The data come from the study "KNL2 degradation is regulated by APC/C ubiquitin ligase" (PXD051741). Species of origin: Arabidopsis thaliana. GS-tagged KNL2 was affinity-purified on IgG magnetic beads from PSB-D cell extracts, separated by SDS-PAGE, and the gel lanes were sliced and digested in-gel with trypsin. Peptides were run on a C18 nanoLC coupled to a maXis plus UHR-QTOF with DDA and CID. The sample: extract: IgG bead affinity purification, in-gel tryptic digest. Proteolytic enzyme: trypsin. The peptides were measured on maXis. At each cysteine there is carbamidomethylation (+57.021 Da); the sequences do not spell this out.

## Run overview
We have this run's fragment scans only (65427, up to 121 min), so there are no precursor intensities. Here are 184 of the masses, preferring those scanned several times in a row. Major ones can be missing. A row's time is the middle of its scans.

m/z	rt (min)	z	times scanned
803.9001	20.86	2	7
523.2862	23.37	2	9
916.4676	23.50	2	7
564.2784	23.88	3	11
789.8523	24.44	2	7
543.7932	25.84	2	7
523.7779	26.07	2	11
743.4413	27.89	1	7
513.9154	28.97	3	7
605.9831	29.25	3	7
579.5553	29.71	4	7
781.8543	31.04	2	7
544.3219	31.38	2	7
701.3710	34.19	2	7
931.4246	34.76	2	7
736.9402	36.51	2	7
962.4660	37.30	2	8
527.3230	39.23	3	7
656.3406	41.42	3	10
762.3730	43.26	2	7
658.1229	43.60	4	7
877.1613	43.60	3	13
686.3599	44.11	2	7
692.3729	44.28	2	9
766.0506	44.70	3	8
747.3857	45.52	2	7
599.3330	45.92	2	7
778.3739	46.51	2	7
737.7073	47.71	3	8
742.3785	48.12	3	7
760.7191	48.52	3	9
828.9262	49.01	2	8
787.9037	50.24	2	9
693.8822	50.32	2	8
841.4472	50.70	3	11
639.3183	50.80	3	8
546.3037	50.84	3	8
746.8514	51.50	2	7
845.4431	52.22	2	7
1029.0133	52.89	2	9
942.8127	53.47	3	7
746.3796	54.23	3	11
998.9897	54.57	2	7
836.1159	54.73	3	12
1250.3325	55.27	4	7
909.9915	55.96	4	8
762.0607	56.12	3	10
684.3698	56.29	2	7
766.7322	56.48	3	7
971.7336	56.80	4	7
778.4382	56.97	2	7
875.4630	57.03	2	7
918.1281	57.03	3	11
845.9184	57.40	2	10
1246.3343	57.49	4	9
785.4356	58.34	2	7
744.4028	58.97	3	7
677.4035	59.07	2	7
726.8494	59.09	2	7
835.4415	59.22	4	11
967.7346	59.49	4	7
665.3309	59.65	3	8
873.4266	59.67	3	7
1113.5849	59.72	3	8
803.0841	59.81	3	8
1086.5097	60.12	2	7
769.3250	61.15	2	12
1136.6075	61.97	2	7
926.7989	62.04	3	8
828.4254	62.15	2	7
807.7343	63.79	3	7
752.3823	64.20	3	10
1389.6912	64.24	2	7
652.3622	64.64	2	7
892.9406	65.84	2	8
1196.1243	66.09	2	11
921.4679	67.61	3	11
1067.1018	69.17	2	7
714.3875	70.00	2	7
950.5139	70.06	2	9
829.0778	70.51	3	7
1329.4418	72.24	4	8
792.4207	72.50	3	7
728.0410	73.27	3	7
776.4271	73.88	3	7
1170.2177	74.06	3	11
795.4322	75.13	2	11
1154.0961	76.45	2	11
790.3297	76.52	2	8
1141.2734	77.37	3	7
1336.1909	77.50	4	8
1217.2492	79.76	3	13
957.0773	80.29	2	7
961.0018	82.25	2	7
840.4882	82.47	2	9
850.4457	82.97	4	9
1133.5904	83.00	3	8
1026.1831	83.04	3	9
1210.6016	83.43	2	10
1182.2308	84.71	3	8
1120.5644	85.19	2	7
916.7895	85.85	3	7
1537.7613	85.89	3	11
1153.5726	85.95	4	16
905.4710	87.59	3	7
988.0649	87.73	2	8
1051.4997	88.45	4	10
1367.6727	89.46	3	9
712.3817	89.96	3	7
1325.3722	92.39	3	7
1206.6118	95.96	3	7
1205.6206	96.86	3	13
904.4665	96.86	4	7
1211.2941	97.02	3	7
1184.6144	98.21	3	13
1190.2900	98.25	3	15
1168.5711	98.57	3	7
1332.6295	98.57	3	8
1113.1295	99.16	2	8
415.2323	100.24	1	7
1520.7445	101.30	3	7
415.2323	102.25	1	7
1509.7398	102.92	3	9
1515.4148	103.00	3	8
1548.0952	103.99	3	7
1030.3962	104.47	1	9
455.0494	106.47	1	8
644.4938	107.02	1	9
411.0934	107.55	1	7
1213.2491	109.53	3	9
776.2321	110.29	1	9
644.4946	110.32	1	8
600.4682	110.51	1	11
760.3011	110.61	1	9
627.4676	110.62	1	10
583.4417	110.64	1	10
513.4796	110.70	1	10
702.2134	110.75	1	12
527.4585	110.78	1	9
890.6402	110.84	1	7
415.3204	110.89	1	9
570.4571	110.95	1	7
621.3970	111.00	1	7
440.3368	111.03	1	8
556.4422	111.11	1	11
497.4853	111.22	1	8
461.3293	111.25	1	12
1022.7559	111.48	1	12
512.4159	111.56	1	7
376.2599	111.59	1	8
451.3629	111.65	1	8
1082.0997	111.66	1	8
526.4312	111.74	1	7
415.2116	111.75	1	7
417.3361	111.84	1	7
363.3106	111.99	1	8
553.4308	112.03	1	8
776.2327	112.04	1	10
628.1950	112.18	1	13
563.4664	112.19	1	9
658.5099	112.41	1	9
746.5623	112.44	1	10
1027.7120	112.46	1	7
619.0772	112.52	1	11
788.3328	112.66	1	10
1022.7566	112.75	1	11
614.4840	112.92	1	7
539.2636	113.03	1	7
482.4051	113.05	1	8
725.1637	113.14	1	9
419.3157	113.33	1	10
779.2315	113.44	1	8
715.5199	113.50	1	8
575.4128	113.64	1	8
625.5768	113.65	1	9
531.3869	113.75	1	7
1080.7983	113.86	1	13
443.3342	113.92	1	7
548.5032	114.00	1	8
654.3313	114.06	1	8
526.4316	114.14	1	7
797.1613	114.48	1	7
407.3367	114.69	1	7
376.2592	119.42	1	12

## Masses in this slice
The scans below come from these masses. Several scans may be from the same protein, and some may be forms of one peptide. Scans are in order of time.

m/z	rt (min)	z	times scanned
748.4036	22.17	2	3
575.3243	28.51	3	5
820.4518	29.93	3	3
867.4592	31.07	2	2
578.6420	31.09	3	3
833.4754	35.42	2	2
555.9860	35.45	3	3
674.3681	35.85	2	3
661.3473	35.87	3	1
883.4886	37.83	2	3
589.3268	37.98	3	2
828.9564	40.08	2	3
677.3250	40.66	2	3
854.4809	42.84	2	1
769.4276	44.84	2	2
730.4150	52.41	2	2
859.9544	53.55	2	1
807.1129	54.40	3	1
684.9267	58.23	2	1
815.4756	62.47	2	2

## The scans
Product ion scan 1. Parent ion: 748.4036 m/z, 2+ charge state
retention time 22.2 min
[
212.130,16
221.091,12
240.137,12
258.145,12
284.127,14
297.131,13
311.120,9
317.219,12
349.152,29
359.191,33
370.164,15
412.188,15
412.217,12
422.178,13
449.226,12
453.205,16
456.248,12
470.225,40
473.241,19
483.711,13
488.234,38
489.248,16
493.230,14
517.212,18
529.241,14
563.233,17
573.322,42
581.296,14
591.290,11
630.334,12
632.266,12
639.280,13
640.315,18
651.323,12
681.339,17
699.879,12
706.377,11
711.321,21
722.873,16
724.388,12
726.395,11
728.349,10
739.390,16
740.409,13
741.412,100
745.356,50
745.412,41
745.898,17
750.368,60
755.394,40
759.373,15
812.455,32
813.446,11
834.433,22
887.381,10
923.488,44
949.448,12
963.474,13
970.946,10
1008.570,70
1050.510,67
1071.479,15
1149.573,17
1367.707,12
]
Ranked matches:
1) KEETPVAPAPVETK (prob. 90%)
Annotation: y5 (573.322) | y7 (741.412) | y8 (812.455) | y10 (1008.570) | y13 (1367.707) | b2 (258.145) | b4 (488.234) | b7 (755.394) | b9 (923.488) | y7-NH3 (724.388) | b2-H2O (240.137) | b3-NH3 (370.164) | b4-H2O (470.225) | b8-H2O (834.433) | a3 (359.191) | prec-H2O++ (739.390)

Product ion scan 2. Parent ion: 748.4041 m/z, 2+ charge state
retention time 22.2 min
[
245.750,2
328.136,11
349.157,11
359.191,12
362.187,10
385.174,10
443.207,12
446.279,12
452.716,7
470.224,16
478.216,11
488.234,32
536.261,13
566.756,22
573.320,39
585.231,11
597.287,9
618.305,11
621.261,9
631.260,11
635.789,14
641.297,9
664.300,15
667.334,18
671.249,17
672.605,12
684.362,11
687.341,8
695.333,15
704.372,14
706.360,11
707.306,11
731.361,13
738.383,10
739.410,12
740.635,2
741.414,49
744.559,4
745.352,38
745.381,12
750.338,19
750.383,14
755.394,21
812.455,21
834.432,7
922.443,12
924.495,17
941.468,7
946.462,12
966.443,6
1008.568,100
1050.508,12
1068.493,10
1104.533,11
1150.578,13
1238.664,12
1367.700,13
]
Same precursor as scan 1 and at about the same time. Shared peaks include that scan's b4, b7, y5, y7, y8, y10 and y13.
Ranked matches:
1) KEETPVAPAPVETK (prob. 90%)
Annotation: y5 (573.320) | y7 (741.414) | y8 (812.455) | y10 (1008.568) | y12 (1238.664) | y13 (1367.700) | b4 (488.234) | b6 (684.362) | b7 (755.394) | b4-H2O (470.224) | b6-NH3 (667.334) | b8-H2O (834.432) | a3 (359.191) | prec-H2O++ (739.410)

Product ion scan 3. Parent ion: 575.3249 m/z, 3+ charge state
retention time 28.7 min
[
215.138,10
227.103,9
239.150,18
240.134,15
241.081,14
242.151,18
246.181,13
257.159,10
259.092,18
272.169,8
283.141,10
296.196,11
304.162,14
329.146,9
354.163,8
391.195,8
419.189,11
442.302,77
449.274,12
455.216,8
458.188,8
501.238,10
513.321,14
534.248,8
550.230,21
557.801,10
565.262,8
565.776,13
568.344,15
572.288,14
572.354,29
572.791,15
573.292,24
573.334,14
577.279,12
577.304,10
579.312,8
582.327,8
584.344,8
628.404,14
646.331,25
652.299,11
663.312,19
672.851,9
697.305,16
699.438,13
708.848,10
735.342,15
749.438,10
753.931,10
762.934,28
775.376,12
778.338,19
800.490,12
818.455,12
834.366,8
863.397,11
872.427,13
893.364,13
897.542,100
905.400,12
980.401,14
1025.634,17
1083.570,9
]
Ranked matches:
1) AQEEIQKPTASVPVVK (prob. 99%)
Annotation: y2 (246.181) | y4 (442.302) | y6 (628.404) | y7 (699.438) | y8 (800.490) | y9 (897.542) | y9++ (449.274) | y10 (1025.634) | y10++ (513.321) | y14++ (762.934) | b3 (329.146) | b4 (458.188) | y11-H2O++ (568.344) | y14-H2O++ (753.931) | y15-NH3++ (818.455) | internal-VPV (296.196)

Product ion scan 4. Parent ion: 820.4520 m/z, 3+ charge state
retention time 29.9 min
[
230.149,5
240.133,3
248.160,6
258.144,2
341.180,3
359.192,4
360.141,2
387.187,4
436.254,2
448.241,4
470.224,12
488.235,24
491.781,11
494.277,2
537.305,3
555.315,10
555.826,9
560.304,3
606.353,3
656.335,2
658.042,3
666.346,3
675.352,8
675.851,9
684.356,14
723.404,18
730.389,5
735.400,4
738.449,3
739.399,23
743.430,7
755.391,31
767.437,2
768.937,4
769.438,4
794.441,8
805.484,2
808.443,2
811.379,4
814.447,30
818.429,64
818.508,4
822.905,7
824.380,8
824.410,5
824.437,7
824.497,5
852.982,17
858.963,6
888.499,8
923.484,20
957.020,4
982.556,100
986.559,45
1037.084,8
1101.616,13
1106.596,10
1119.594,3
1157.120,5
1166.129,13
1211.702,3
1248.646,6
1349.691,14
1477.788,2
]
Compared with scan 2, the neutral mass is about 963.54 Da heavier. Recurring here: that scan's b4, b6 and b7.
Ranked matches:
1) KEETPVAPAPVETKPAAPVVAETK (prob. 99%)
Annotation: y2 (248.160) | y4 (448.241) | y7 (743.430) | y10 (982.556) | y10++ (491.781) | y11++ (555.826) | y12 (1211.702) | y12++ (606.353) | y15++ (768.937) | y17++ (852.982) | y18++ (888.499) | y20++ (986.559) | y21++ (1037.084) | y22++ (1101.616) | y23++ (1166.129) | b2 (258.144) | b3 (387.187) | b4 (488.235) | b6 (684.356) | b7 (755.391) | b9 (923.484) | b11 (1119.594) | b11++ (560.304) | b12 (1248.646) | b13 (1349.691) | b13++ (675.352) | b14 (1477.788) | b14++ (739.399) | b17++ (858.963) | b19++ (957.020) | b22++ (1106.596) | b23++ (1157.120) | b2-H2O (240.133) | b4-H2O (470.224) | b6-H2O (666.346) | b14-H2O++ (730.389) | a2 (230.149) | a3 (359.192) | prec-H2O+++ (814.447) | internal-EET (360.141) | internal-PVAPA (436.254) | internal-PVETK (555.315) | b13++ M+1 (675.851) | y15++ M+1 (769.438)

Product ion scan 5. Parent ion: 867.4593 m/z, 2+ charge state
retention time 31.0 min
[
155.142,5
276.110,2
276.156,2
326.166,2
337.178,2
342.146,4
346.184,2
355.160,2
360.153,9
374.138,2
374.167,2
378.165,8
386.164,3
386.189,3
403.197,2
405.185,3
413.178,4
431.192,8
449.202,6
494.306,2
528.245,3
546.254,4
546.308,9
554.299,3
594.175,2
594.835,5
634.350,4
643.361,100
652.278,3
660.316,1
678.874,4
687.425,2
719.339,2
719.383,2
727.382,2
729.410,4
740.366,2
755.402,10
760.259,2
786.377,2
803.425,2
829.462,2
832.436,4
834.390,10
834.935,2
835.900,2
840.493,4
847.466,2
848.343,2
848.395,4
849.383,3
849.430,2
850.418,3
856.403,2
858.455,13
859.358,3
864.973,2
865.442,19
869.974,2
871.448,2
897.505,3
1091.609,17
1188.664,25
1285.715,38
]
Ranked matches:
1) EFTAPPPPPAPVKEEK (prob. 99%)
Annotation: y2 (276.156) | y6 (729.410) | y8 (897.505) | y10 (1091.609) | y10++ (546.308) | y11 (1188.664) | y11++ (594.835) | y12 (1285.715) | y12++ (643.361) | y13++ (678.874) | b3 (378.165) | b4 (449.202) | b5 (546.254) | b7 (740.366) | y12-H2O++ (634.350) | b3-H2O (360.153) | b4-H2O (431.192) | b5-H2O (528.245) | prec-H2O++ (858.455)

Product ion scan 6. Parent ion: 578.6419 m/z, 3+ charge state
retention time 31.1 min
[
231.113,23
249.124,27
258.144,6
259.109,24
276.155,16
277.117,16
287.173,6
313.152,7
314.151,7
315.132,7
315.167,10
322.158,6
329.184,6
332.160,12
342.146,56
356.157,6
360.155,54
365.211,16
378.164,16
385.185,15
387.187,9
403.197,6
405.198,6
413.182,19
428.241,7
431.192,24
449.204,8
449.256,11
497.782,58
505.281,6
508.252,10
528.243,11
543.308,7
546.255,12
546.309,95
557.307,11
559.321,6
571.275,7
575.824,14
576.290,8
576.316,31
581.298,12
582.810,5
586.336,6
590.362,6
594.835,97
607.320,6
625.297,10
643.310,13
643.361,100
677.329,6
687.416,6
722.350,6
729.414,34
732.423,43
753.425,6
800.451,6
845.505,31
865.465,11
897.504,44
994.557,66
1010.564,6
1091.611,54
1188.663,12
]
The same neutral mass as scan 5, in a different charge state and at about the same time. The peaks in common include that scan's y2, y6, y8, y10, y10++, y11, y11++ and y12++.
Ranked matches:
1) EFTAPPPPPAPVKEEK (prob. 99%)
Annotation: y2 (276.155) | y3 (405.198) | y6 (729.414) | y6++ (365.211) | y7 (800.451) | y8 (897.504) | y8++ (449.256) | y9 (994.557) | y9++ (497.782) | y10 (1091.611) | y10++ (546.309) | y11 (1188.663) | y11++ (594.835) | y12++ (643.361) | b2 (277.117) | b3 (378.164) | b4 (449.204) | b5 (546.255) | b6 (643.310) | y2-H2O (258.144) | y3-H2O (387.187) | b2-H2O (259.109) | b3-H2O (360.155) | b4-H2O (431.192) | b5-H2O (528.243) | b6-H2O (625.297) | b7-H2O (722.350) | a2 (249.124) | internal-PPPPPA (557.307) | internal-PPPAPV (559.321) | internal-PPAPVK (590.362)

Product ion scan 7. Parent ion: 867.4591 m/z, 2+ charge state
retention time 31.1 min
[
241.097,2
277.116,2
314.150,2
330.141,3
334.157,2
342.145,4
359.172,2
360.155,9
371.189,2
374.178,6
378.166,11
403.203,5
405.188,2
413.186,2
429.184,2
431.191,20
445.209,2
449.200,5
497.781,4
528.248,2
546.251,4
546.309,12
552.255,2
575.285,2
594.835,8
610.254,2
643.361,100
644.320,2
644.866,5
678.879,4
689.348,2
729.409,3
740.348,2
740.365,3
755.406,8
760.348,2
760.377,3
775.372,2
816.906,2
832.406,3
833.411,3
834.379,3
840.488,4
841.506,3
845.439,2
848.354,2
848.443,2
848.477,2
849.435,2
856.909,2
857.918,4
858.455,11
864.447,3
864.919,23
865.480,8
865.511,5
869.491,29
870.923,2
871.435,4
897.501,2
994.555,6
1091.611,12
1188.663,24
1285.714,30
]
The same neutral mass as scan 6, in a different charge state and at about the same time. Recurring here: that scan's y8, y9, y9++, y10, y10++, y11, y11++ and y12++.
Ranked matches:
1) EFTAPPPPPAPVKEEK (prob. 99%)
Annotation: y6 (729.409) | y8 (897.501) | y9 (994.555) | y9++ (497.781) | y10 (1091.611) | y10++ (546.309) | y11 (1188.663) | y11++ (594.835) | y12 (1285.714) | y12++ (643.361) | y13++ (678.879) | b2 (277.116) | b3 (378.166) | b4 (449.200) | b5 (546.251) | b7 (740.365) | b3-H2O (360.155) | b4-H2O (431.191) | b5-H2O (528.248) | prec-H2O++ (858.455)

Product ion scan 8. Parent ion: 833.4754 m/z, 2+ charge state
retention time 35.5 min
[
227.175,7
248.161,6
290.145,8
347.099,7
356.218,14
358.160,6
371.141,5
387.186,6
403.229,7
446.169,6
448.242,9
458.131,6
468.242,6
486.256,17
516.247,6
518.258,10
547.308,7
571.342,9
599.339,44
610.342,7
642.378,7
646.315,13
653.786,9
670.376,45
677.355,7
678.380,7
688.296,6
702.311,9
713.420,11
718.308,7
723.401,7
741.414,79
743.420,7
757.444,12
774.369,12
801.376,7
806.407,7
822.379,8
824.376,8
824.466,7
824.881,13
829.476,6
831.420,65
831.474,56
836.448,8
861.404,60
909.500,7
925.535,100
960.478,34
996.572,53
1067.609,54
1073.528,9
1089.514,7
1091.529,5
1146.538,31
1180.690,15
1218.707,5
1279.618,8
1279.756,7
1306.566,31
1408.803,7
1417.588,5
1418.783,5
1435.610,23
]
Ranked matches:
1) KEEVLAAPAPIVAETK (prob. 99%)
Annotation: y2 (248.161) | y4 (448.242) | y5 (547.308) | y7 (757.444) | y9 (925.535) | y10 (996.572) | y11 (1067.609) | y12 (1180.690) | y13 (1279.756) | y14 (1408.803) | b3 (387.186) | b4 (486.256) | b5 (599.339) | b6 (670.376) | b7 (741.414) | b9 (909.500) | b12 (1218.707) | b14 (1418.783) | y6-H2O (642.378) | b4-H2O (468.242) | b7-H2O (723.401) | a5 (571.342) | a7 (713.420) | prec-H2O++ (824.466) | internal-EEV (358.160)

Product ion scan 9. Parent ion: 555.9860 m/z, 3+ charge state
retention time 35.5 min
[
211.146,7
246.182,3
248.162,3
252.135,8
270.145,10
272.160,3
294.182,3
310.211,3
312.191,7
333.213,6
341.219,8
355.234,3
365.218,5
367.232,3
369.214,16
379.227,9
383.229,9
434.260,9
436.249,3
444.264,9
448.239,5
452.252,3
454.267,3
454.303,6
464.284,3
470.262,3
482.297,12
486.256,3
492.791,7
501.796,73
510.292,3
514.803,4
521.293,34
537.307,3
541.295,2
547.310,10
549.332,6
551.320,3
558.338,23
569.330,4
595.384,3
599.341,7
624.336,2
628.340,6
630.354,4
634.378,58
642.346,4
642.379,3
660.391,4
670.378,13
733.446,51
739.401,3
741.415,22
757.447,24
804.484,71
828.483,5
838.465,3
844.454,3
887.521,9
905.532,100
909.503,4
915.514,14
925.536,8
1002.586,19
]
The same neutral mass as scan 8, at another charge and at about the same time. The peaks in common include scan 8's b6, b7, b9, y2, y4, y5, y7 and y9.
Ranked matches:
1) KEEVLAAPAPIVAETK (prob. 99%)
Annotation: y2 (248.162) | y4 (448.239) | y5 (547.310) | y6 (660.391) | y7 (757.447) | y7++ (379.227) | y8 (828.483) | y9 (925.536) | b4 (486.256) | b5 (599.341) | b6 (670.378) | b7 (741.415) | b8 (838.465) | b9 (909.503) | y6-H2O (642.379) | y9-H2O++ (454.267) | b11-H2O++ (551.320)

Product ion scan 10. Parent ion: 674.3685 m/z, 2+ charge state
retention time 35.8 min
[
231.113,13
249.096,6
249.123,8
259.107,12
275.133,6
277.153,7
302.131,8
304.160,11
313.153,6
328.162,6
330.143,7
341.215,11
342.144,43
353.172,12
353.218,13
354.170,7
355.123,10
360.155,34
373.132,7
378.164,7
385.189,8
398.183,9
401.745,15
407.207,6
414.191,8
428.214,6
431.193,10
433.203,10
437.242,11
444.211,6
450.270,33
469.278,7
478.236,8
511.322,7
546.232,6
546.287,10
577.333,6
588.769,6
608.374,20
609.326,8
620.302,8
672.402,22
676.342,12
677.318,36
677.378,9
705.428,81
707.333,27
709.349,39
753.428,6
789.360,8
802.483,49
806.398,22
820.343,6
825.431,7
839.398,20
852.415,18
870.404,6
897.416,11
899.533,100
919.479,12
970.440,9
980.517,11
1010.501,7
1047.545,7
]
Against scan 7, the neutral mass is about 386.18 Da lighter. Recurring here: that scan's b3. Moved by the same mass, divided by the ion's charge: that scan's y8 to 511.322 (y5 here), y9 to 608.374 (y6 here), y10 to 705.428 (y7 here), y10++ to 353.218 (y7++ here), y11 to 802.483 (y8 here).
Ranked matches:
1) EFTAPPPPPAPVK (prob. 99%)
Annotation: y5 (511.322) | y6 (608.374) | y7 (705.428) | y7++ (353.218) | y8 (802.483) | y8++ (401.745) | y9 (899.533) | y9++ (450.270) | b3 (378.164) | b2-H2O (259.107) | b3-H2O (360.155) | b4-H2O (431.193) | a2 (249.123)

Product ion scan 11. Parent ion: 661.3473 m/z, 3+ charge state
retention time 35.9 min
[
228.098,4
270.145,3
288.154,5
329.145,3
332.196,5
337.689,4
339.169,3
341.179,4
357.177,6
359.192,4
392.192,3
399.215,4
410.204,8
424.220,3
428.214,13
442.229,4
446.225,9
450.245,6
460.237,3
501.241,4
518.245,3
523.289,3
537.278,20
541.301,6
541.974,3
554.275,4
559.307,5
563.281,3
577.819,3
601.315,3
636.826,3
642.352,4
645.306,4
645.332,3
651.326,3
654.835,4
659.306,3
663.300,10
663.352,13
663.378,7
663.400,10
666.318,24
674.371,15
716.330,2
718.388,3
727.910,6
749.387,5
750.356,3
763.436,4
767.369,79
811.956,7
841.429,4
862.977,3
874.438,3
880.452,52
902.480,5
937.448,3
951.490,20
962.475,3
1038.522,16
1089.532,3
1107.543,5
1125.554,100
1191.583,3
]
Ranked matches:
1) EETPAPVKEVEVPVTTEK (prob. 90%)
Annotation: y6 (674.371) | y6++ (337.689) | y8 (902.480) | y13++ (727.910) | y14++ (763.436) | y15++ (811.956) | b12++ (654.835) | y3-H2O (359.192) | y4-H2O (460.237) | y5-H2O (559.307) | b11-H2O (1191.583)

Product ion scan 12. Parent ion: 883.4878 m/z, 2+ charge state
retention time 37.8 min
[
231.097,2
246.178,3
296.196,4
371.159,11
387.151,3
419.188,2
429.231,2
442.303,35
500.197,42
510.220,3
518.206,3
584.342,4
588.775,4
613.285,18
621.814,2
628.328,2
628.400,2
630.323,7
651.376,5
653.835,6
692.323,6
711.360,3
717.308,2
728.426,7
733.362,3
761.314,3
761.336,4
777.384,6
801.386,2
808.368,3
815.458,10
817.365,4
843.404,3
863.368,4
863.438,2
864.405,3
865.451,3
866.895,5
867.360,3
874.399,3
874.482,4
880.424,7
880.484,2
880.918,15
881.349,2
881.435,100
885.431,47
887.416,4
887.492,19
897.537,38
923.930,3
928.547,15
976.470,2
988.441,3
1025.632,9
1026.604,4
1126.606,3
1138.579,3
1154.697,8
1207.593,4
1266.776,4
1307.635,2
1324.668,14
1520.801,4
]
Compared with scan 3, the neutral mass is about 42.01 Da heavier. The peaks in common include scan 3's y2, y4, y6, y9 and y10. Moved by the same mass: that scan's b3 to 371.159, b4 to 500.197.
Ranked matches:
1) [Acetyl]-AQEEIQKPTASVPVVK (prob. 99%)
Annotation: y2 (246.178) | y4 (442.303) | y6 (628.400) | y9 (897.537) | y10 (1025.632) | y12 (1266.776) | b3 (371.159) | b4 (500.197) | b5 (613.285) | b10 (1138.579) | b12 (1324.668) | b13++ (711.360) | b14 (1520.801) | b11-H2O (1207.593) | b12-NH3 (1307.635) | b12-H2O++ (653.835) | prec-H2O++ (874.482) | internal-VPV (296.196) | internal-QEE (387.151)

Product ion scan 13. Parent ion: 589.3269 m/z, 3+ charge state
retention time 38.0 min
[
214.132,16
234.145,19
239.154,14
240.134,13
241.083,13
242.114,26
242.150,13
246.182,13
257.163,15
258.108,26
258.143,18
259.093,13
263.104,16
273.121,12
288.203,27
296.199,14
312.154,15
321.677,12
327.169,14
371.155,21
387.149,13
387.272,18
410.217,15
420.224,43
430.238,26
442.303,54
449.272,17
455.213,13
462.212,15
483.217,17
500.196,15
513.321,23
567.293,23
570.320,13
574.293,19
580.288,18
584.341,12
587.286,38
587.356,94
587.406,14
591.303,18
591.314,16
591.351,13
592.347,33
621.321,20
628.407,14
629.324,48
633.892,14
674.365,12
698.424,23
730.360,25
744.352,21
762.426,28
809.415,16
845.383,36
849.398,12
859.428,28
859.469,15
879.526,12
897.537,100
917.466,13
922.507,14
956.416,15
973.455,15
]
Same neutral mass as scan 12, in a different charge state and at about the same time. Shared peaks include scan 12's b3, b4, y2, y4, y6 and y9.
Ranked matches:
1) [Acetyl]-AQEEIQKPTASVPVVK (prob. 99%)
Annotation: y2 (246.182) | y4 (442.303) | y6 (628.407) | y9 (897.537) | y9++ (449.272) | y10++ (513.321) | y12++ (633.892) | y13++ (698.424) | b2 (242.114) | b3 (371.155) | b4 (500.196) | y9-H2O (879.526) | internal-ASV-H2O (240.134) | internal-ASV (258.143) | internal-VPV (296.199) | internal-QEE (387.149)

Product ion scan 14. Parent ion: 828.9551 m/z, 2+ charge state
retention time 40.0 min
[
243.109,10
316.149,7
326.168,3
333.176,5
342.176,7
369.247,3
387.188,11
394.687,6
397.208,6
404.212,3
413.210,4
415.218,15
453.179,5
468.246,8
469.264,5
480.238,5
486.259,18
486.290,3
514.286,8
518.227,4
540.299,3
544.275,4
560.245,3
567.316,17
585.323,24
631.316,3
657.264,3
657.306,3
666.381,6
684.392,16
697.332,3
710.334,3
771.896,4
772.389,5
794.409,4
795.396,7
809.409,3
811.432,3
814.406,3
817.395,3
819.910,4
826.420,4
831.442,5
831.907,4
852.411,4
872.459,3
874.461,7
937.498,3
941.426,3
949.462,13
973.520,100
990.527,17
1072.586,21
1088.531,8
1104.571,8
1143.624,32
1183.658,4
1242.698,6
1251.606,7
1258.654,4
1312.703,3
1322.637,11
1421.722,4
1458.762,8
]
Ranked matches:
1) VVSEVAVPETEVTAVK (prob. 90%)
Annotation: y9 (973.520) | y10 (1072.586) | y11 (1143.624) | y12 (1242.698) | y14 (1458.762) | b4 (415.218) | b5 (514.286) | b6 (585.323) | b7 (684.392) | b4-H2O (397.208) | b6-H2O (567.316) | b7-H2O (666.381) | a5 (486.290) | internal-VSE (316.149) | internal-VPE (326.168) | internal-SEVA (387.188) | internal-PETEVT (657.306)

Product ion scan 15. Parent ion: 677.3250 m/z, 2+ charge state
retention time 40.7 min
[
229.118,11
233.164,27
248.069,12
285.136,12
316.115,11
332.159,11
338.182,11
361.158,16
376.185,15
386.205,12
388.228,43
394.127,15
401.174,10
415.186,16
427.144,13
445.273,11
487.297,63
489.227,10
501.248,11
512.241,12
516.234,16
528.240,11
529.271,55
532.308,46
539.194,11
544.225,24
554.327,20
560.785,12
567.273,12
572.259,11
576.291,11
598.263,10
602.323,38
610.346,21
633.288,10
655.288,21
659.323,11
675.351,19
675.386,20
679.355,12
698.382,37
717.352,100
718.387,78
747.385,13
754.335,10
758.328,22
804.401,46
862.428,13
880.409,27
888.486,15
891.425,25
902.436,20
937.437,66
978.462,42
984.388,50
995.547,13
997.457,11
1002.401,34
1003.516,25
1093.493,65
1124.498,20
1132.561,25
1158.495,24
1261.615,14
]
Ranked matches:
1) FLDSSGAFPEQR (prob. 99%)
Annotation: y4 (529.271) | y6 (747.385) | y7 (804.401) | y8 (891.425) | y9 (978.462) | y10 (1093.493) | b3 (376.185) | y3-NH3 (415.186) | y4-NH3 (512.241) | y5-NH3 (659.323) | a2 (233.164)

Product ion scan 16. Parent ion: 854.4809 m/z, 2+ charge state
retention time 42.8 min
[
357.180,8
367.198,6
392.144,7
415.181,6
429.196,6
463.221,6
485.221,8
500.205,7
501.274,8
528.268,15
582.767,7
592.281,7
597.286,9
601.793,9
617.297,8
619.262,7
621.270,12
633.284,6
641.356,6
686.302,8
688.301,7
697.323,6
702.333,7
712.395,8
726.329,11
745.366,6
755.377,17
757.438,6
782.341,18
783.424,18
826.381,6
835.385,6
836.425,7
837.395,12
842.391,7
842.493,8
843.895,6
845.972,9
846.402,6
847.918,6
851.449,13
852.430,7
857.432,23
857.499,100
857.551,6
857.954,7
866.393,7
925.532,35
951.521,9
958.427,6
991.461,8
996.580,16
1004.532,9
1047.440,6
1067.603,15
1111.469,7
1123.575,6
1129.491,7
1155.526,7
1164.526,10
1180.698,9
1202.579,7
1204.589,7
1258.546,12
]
Ranked matches: none found

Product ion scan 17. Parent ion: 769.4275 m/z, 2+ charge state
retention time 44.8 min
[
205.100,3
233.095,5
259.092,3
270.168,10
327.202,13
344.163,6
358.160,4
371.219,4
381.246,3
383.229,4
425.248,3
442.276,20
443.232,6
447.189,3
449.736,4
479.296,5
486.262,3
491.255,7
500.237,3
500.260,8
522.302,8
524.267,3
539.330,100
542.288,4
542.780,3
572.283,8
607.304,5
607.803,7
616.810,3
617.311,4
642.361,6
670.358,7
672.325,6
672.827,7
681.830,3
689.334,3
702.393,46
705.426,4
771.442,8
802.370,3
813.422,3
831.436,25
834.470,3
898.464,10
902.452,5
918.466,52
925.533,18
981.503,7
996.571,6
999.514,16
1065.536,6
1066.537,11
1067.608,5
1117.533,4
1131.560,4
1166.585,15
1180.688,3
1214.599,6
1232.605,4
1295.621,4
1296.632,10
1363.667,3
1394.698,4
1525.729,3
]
Against scan 8, the neutral mass is about 128.10 Da lighter. The peaks in common include scan 8's y9, y10, y11 and y12. Moved by the same mass: that scan's b3 to 259.092 (b2 here), b4 to 358.160 (b3 here).
Ranked matches:
1) EEVLAAPAPIVAETK (prob. 90%)
Annotation: y9 (925.533) | y10 (996.571) | y11 (1067.608) | y12 (1180.688) | b2 (259.092) | b3 (358.160) | b5-H2O (524.267)

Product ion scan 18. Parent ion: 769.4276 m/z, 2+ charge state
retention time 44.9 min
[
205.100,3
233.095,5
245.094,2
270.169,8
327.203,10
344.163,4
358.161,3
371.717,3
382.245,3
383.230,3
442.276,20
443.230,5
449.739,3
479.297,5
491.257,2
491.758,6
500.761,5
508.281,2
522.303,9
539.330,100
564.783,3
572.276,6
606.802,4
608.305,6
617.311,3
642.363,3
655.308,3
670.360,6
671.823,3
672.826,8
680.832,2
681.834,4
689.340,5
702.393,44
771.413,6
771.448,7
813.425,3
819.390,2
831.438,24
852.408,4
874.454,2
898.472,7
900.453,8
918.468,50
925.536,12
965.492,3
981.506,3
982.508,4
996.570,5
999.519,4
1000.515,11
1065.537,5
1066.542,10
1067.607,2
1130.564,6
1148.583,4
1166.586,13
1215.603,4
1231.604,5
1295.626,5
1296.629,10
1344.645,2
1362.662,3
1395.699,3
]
The same precursor as scan 17 and at about the same time. The peaks in common include that scan's b3, y9, y10 and y11.
Ranked matches:
1) EEVLAAPAPIVAETK (prob. 70%)
Annotation: y9 (925.536) | y10 (996.570) | y11 (1067.607) | b3 (358.161)

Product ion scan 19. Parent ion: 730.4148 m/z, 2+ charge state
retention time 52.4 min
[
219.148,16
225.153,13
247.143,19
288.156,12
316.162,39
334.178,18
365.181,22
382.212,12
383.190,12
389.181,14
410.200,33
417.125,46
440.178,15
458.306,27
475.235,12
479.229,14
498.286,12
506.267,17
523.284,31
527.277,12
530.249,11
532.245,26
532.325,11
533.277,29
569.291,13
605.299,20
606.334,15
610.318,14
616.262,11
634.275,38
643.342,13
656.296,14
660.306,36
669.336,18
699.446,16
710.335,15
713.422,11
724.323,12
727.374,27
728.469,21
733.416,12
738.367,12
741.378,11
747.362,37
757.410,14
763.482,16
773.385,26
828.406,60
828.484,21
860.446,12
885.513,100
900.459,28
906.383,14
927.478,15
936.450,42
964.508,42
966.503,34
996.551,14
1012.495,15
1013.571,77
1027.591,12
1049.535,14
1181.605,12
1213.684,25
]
Ranked matches:
1) VFSLQGEQLGIIR (prob. 99%)
Annotation: y4 (458.306) | y6 (699.446) | y7 (828.484) | y8 (885.513) | y9 (1013.571) | y11 (1213.684) | b2 (247.143) | b3 (334.178) | y9-NH3 (996.551) | y9-H2O++ (498.286) | b3-H2O (316.162) | a2 (219.148)

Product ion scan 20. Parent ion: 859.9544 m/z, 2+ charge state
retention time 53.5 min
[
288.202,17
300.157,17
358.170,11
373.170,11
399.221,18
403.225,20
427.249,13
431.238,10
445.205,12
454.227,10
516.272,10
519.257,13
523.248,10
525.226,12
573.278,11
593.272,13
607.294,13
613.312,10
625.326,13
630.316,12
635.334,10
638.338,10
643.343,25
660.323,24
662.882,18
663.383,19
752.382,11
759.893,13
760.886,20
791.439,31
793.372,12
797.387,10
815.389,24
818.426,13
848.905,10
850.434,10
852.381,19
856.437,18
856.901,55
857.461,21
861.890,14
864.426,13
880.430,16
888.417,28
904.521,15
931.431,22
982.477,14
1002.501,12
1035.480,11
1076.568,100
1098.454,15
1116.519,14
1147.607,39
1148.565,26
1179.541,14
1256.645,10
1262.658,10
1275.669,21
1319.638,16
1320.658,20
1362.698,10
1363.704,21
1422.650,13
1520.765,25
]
Ranked matches:
1) VVSASQAGDIQFLDLR (prob. 99%)
Annotation: y2 (288.202) | y3 (403.225) | y5 (663.383) | y6 (791.439) | y7 (904.521) | y9 (1076.568) | y10 (1147.607) | y11 (1275.669) | y11++ (638.338) | y12 (1362.698) | y14 (1520.765) | y14++ (760.886) | b7 (643.343) | b9 (815.389) | y14-NH3++ (752.382) | b7-H2O (625.326) | b9-H2O (797.387) | internal-ASQA (358.170)

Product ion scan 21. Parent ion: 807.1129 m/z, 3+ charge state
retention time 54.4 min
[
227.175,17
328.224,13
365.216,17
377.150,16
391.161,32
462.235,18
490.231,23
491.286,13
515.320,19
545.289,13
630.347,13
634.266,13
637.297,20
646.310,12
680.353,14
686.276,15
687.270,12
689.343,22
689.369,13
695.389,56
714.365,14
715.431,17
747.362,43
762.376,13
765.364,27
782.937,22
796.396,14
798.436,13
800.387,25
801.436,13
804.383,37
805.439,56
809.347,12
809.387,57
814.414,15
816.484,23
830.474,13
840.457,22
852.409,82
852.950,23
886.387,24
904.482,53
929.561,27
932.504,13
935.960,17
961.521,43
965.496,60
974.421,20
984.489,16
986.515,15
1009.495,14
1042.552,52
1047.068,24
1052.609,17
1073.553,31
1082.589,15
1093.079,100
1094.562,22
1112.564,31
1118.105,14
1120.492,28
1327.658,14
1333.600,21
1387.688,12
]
Ranked matches:
1) LAAASYWKPQSSSLLTSLPSIAK (prob. 90%)
Annotation: y5 (515.320) | y7 (715.431) | y8 (816.484) | y9 (929.561) | y19++ (1047.068) | y20++ (1082.589) | y21++ (1118.105) | b13++ (689.343) | b16++ (852.950) | b21-NH3++ (1093.079) | prec-NH3+++ (801.436)

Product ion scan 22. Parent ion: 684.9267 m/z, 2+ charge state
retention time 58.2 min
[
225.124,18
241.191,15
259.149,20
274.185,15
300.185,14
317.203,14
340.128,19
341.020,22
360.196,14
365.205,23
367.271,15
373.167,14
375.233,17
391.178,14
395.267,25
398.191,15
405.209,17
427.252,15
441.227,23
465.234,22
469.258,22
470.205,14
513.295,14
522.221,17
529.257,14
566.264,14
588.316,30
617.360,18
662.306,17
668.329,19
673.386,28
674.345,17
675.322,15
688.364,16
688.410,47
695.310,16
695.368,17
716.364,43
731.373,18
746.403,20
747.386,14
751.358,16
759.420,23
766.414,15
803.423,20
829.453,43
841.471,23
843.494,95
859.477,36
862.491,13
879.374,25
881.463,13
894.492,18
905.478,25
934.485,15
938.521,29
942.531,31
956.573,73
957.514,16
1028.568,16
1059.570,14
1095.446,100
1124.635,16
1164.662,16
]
Ranked matches:
1) VLSIIGIEQVVAK (prob. 75%)
Annotation: y6 (673.386) | y8 (843.494) | y9 (956.573) | b4-H2O (395.267)

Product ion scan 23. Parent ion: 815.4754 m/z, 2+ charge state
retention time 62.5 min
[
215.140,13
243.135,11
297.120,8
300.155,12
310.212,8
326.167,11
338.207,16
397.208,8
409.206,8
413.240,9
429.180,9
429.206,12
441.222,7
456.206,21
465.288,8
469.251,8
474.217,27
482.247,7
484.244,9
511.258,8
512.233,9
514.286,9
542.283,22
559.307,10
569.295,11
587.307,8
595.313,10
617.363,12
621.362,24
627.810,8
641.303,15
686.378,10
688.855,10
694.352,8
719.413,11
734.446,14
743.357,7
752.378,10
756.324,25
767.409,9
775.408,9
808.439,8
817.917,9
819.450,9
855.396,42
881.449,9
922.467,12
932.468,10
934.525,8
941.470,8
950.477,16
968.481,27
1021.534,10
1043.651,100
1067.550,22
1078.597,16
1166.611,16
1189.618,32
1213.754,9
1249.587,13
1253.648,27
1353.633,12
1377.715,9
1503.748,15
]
Ranked matches:
1) ISSEGLPVILPYITK (prob. 90%)
Annotation: y5 (621.362) | y6 (734.446) | y9 (1043.651) | y11 (1213.754) | b5 (474.217) | b6 (587.307) | y8-NH3++ (465.288) | b5-H2O (456.206) | b6-H2O (569.295) | a6 (559.307) | internal-EGL (300.155) | internal-LPV (310.212) | internal-EGLP (397.208)
Apparently also in the isolation window: ELLGEPDLASYSVVIVDEAHER, 3+, precursor 814.41. Ions: b2 (243.135) | b4 (413.240) | y3 (441.222) | b5 (542.283) | y5 (641.303) | y6 (756.324) | y7 (855.396) | y8 (968.481) | y9 (1067.550) | y10 (1166.611) | y11 (1253.648) | y13 (1503.748)

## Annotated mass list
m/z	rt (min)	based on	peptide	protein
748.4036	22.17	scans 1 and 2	KEETPVAPAPVETK	PATL2
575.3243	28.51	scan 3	AQEEIQKPTASVPVVK	PATL2
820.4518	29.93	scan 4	KEETPVAPAPVETKPAAPVVAETK	PATL2
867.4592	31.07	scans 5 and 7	EFTAPPPPPAPVKEEK	PATL2
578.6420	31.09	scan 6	EFTAPPPPPAPVKEEK	PATL2
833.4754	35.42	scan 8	KEEVLAAPAPIVAETK	a variant or close relative of PATL2
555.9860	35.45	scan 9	KEEVLAAPAPIVAETK	a variant or close relative of PATL2
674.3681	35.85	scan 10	EFTAPPPPPAPVK	PATL2
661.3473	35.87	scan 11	EETPAPVKEVEVPVTTEK	PATL2
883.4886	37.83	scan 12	[Acetyl]-AQEEIQKPTASVPVVK	PATL2
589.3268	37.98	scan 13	[Acetyl]-AQEEIQKPTASVPVVK	PATL2
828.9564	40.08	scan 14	VVSEVAVPETEVTAVK	PATL2
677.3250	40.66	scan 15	FLDSSGAFPEQR	RAPTOR1
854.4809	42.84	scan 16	unassigned	-
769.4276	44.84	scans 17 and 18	EEVLAAPAPIVAETK	a variant or close relative of PATL2
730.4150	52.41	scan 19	VFSLQGEQLGIIR	RAPTOR1
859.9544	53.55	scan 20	VVSASQAGDIQFLDLR	RAPTOR1
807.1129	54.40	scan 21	LAAASYWKPQSSSLLTSLPSIAK	RAPTOR1
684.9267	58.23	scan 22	VLSIIGIEQVVAK (uncertain)	RAPTOR1, if the peptide is right
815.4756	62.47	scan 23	ISSEGLPVILPYITK	Uncharacterized protein At2g22400 (Q9SJZ4)

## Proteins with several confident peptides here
- Scans 1, 2, 3, 4, 5, 6, 7, 8, 9, 10, 11, 12, 13, 14 and 17: 9 peptides of Patellin-2 (PATL2, Q56ZI2) or of its close relatives. Scan 18 may belong here too.
- Scans 15, 19, 20 and 21: 4 peptides of Regulatory-associated protein of TOR 1 (RAPTOR1, Q93YQ1). These scans cover residues 553-564, 729-751, 1233-1248 and 1287-1299 of its 1344 residues. Scan 22 may belong here too.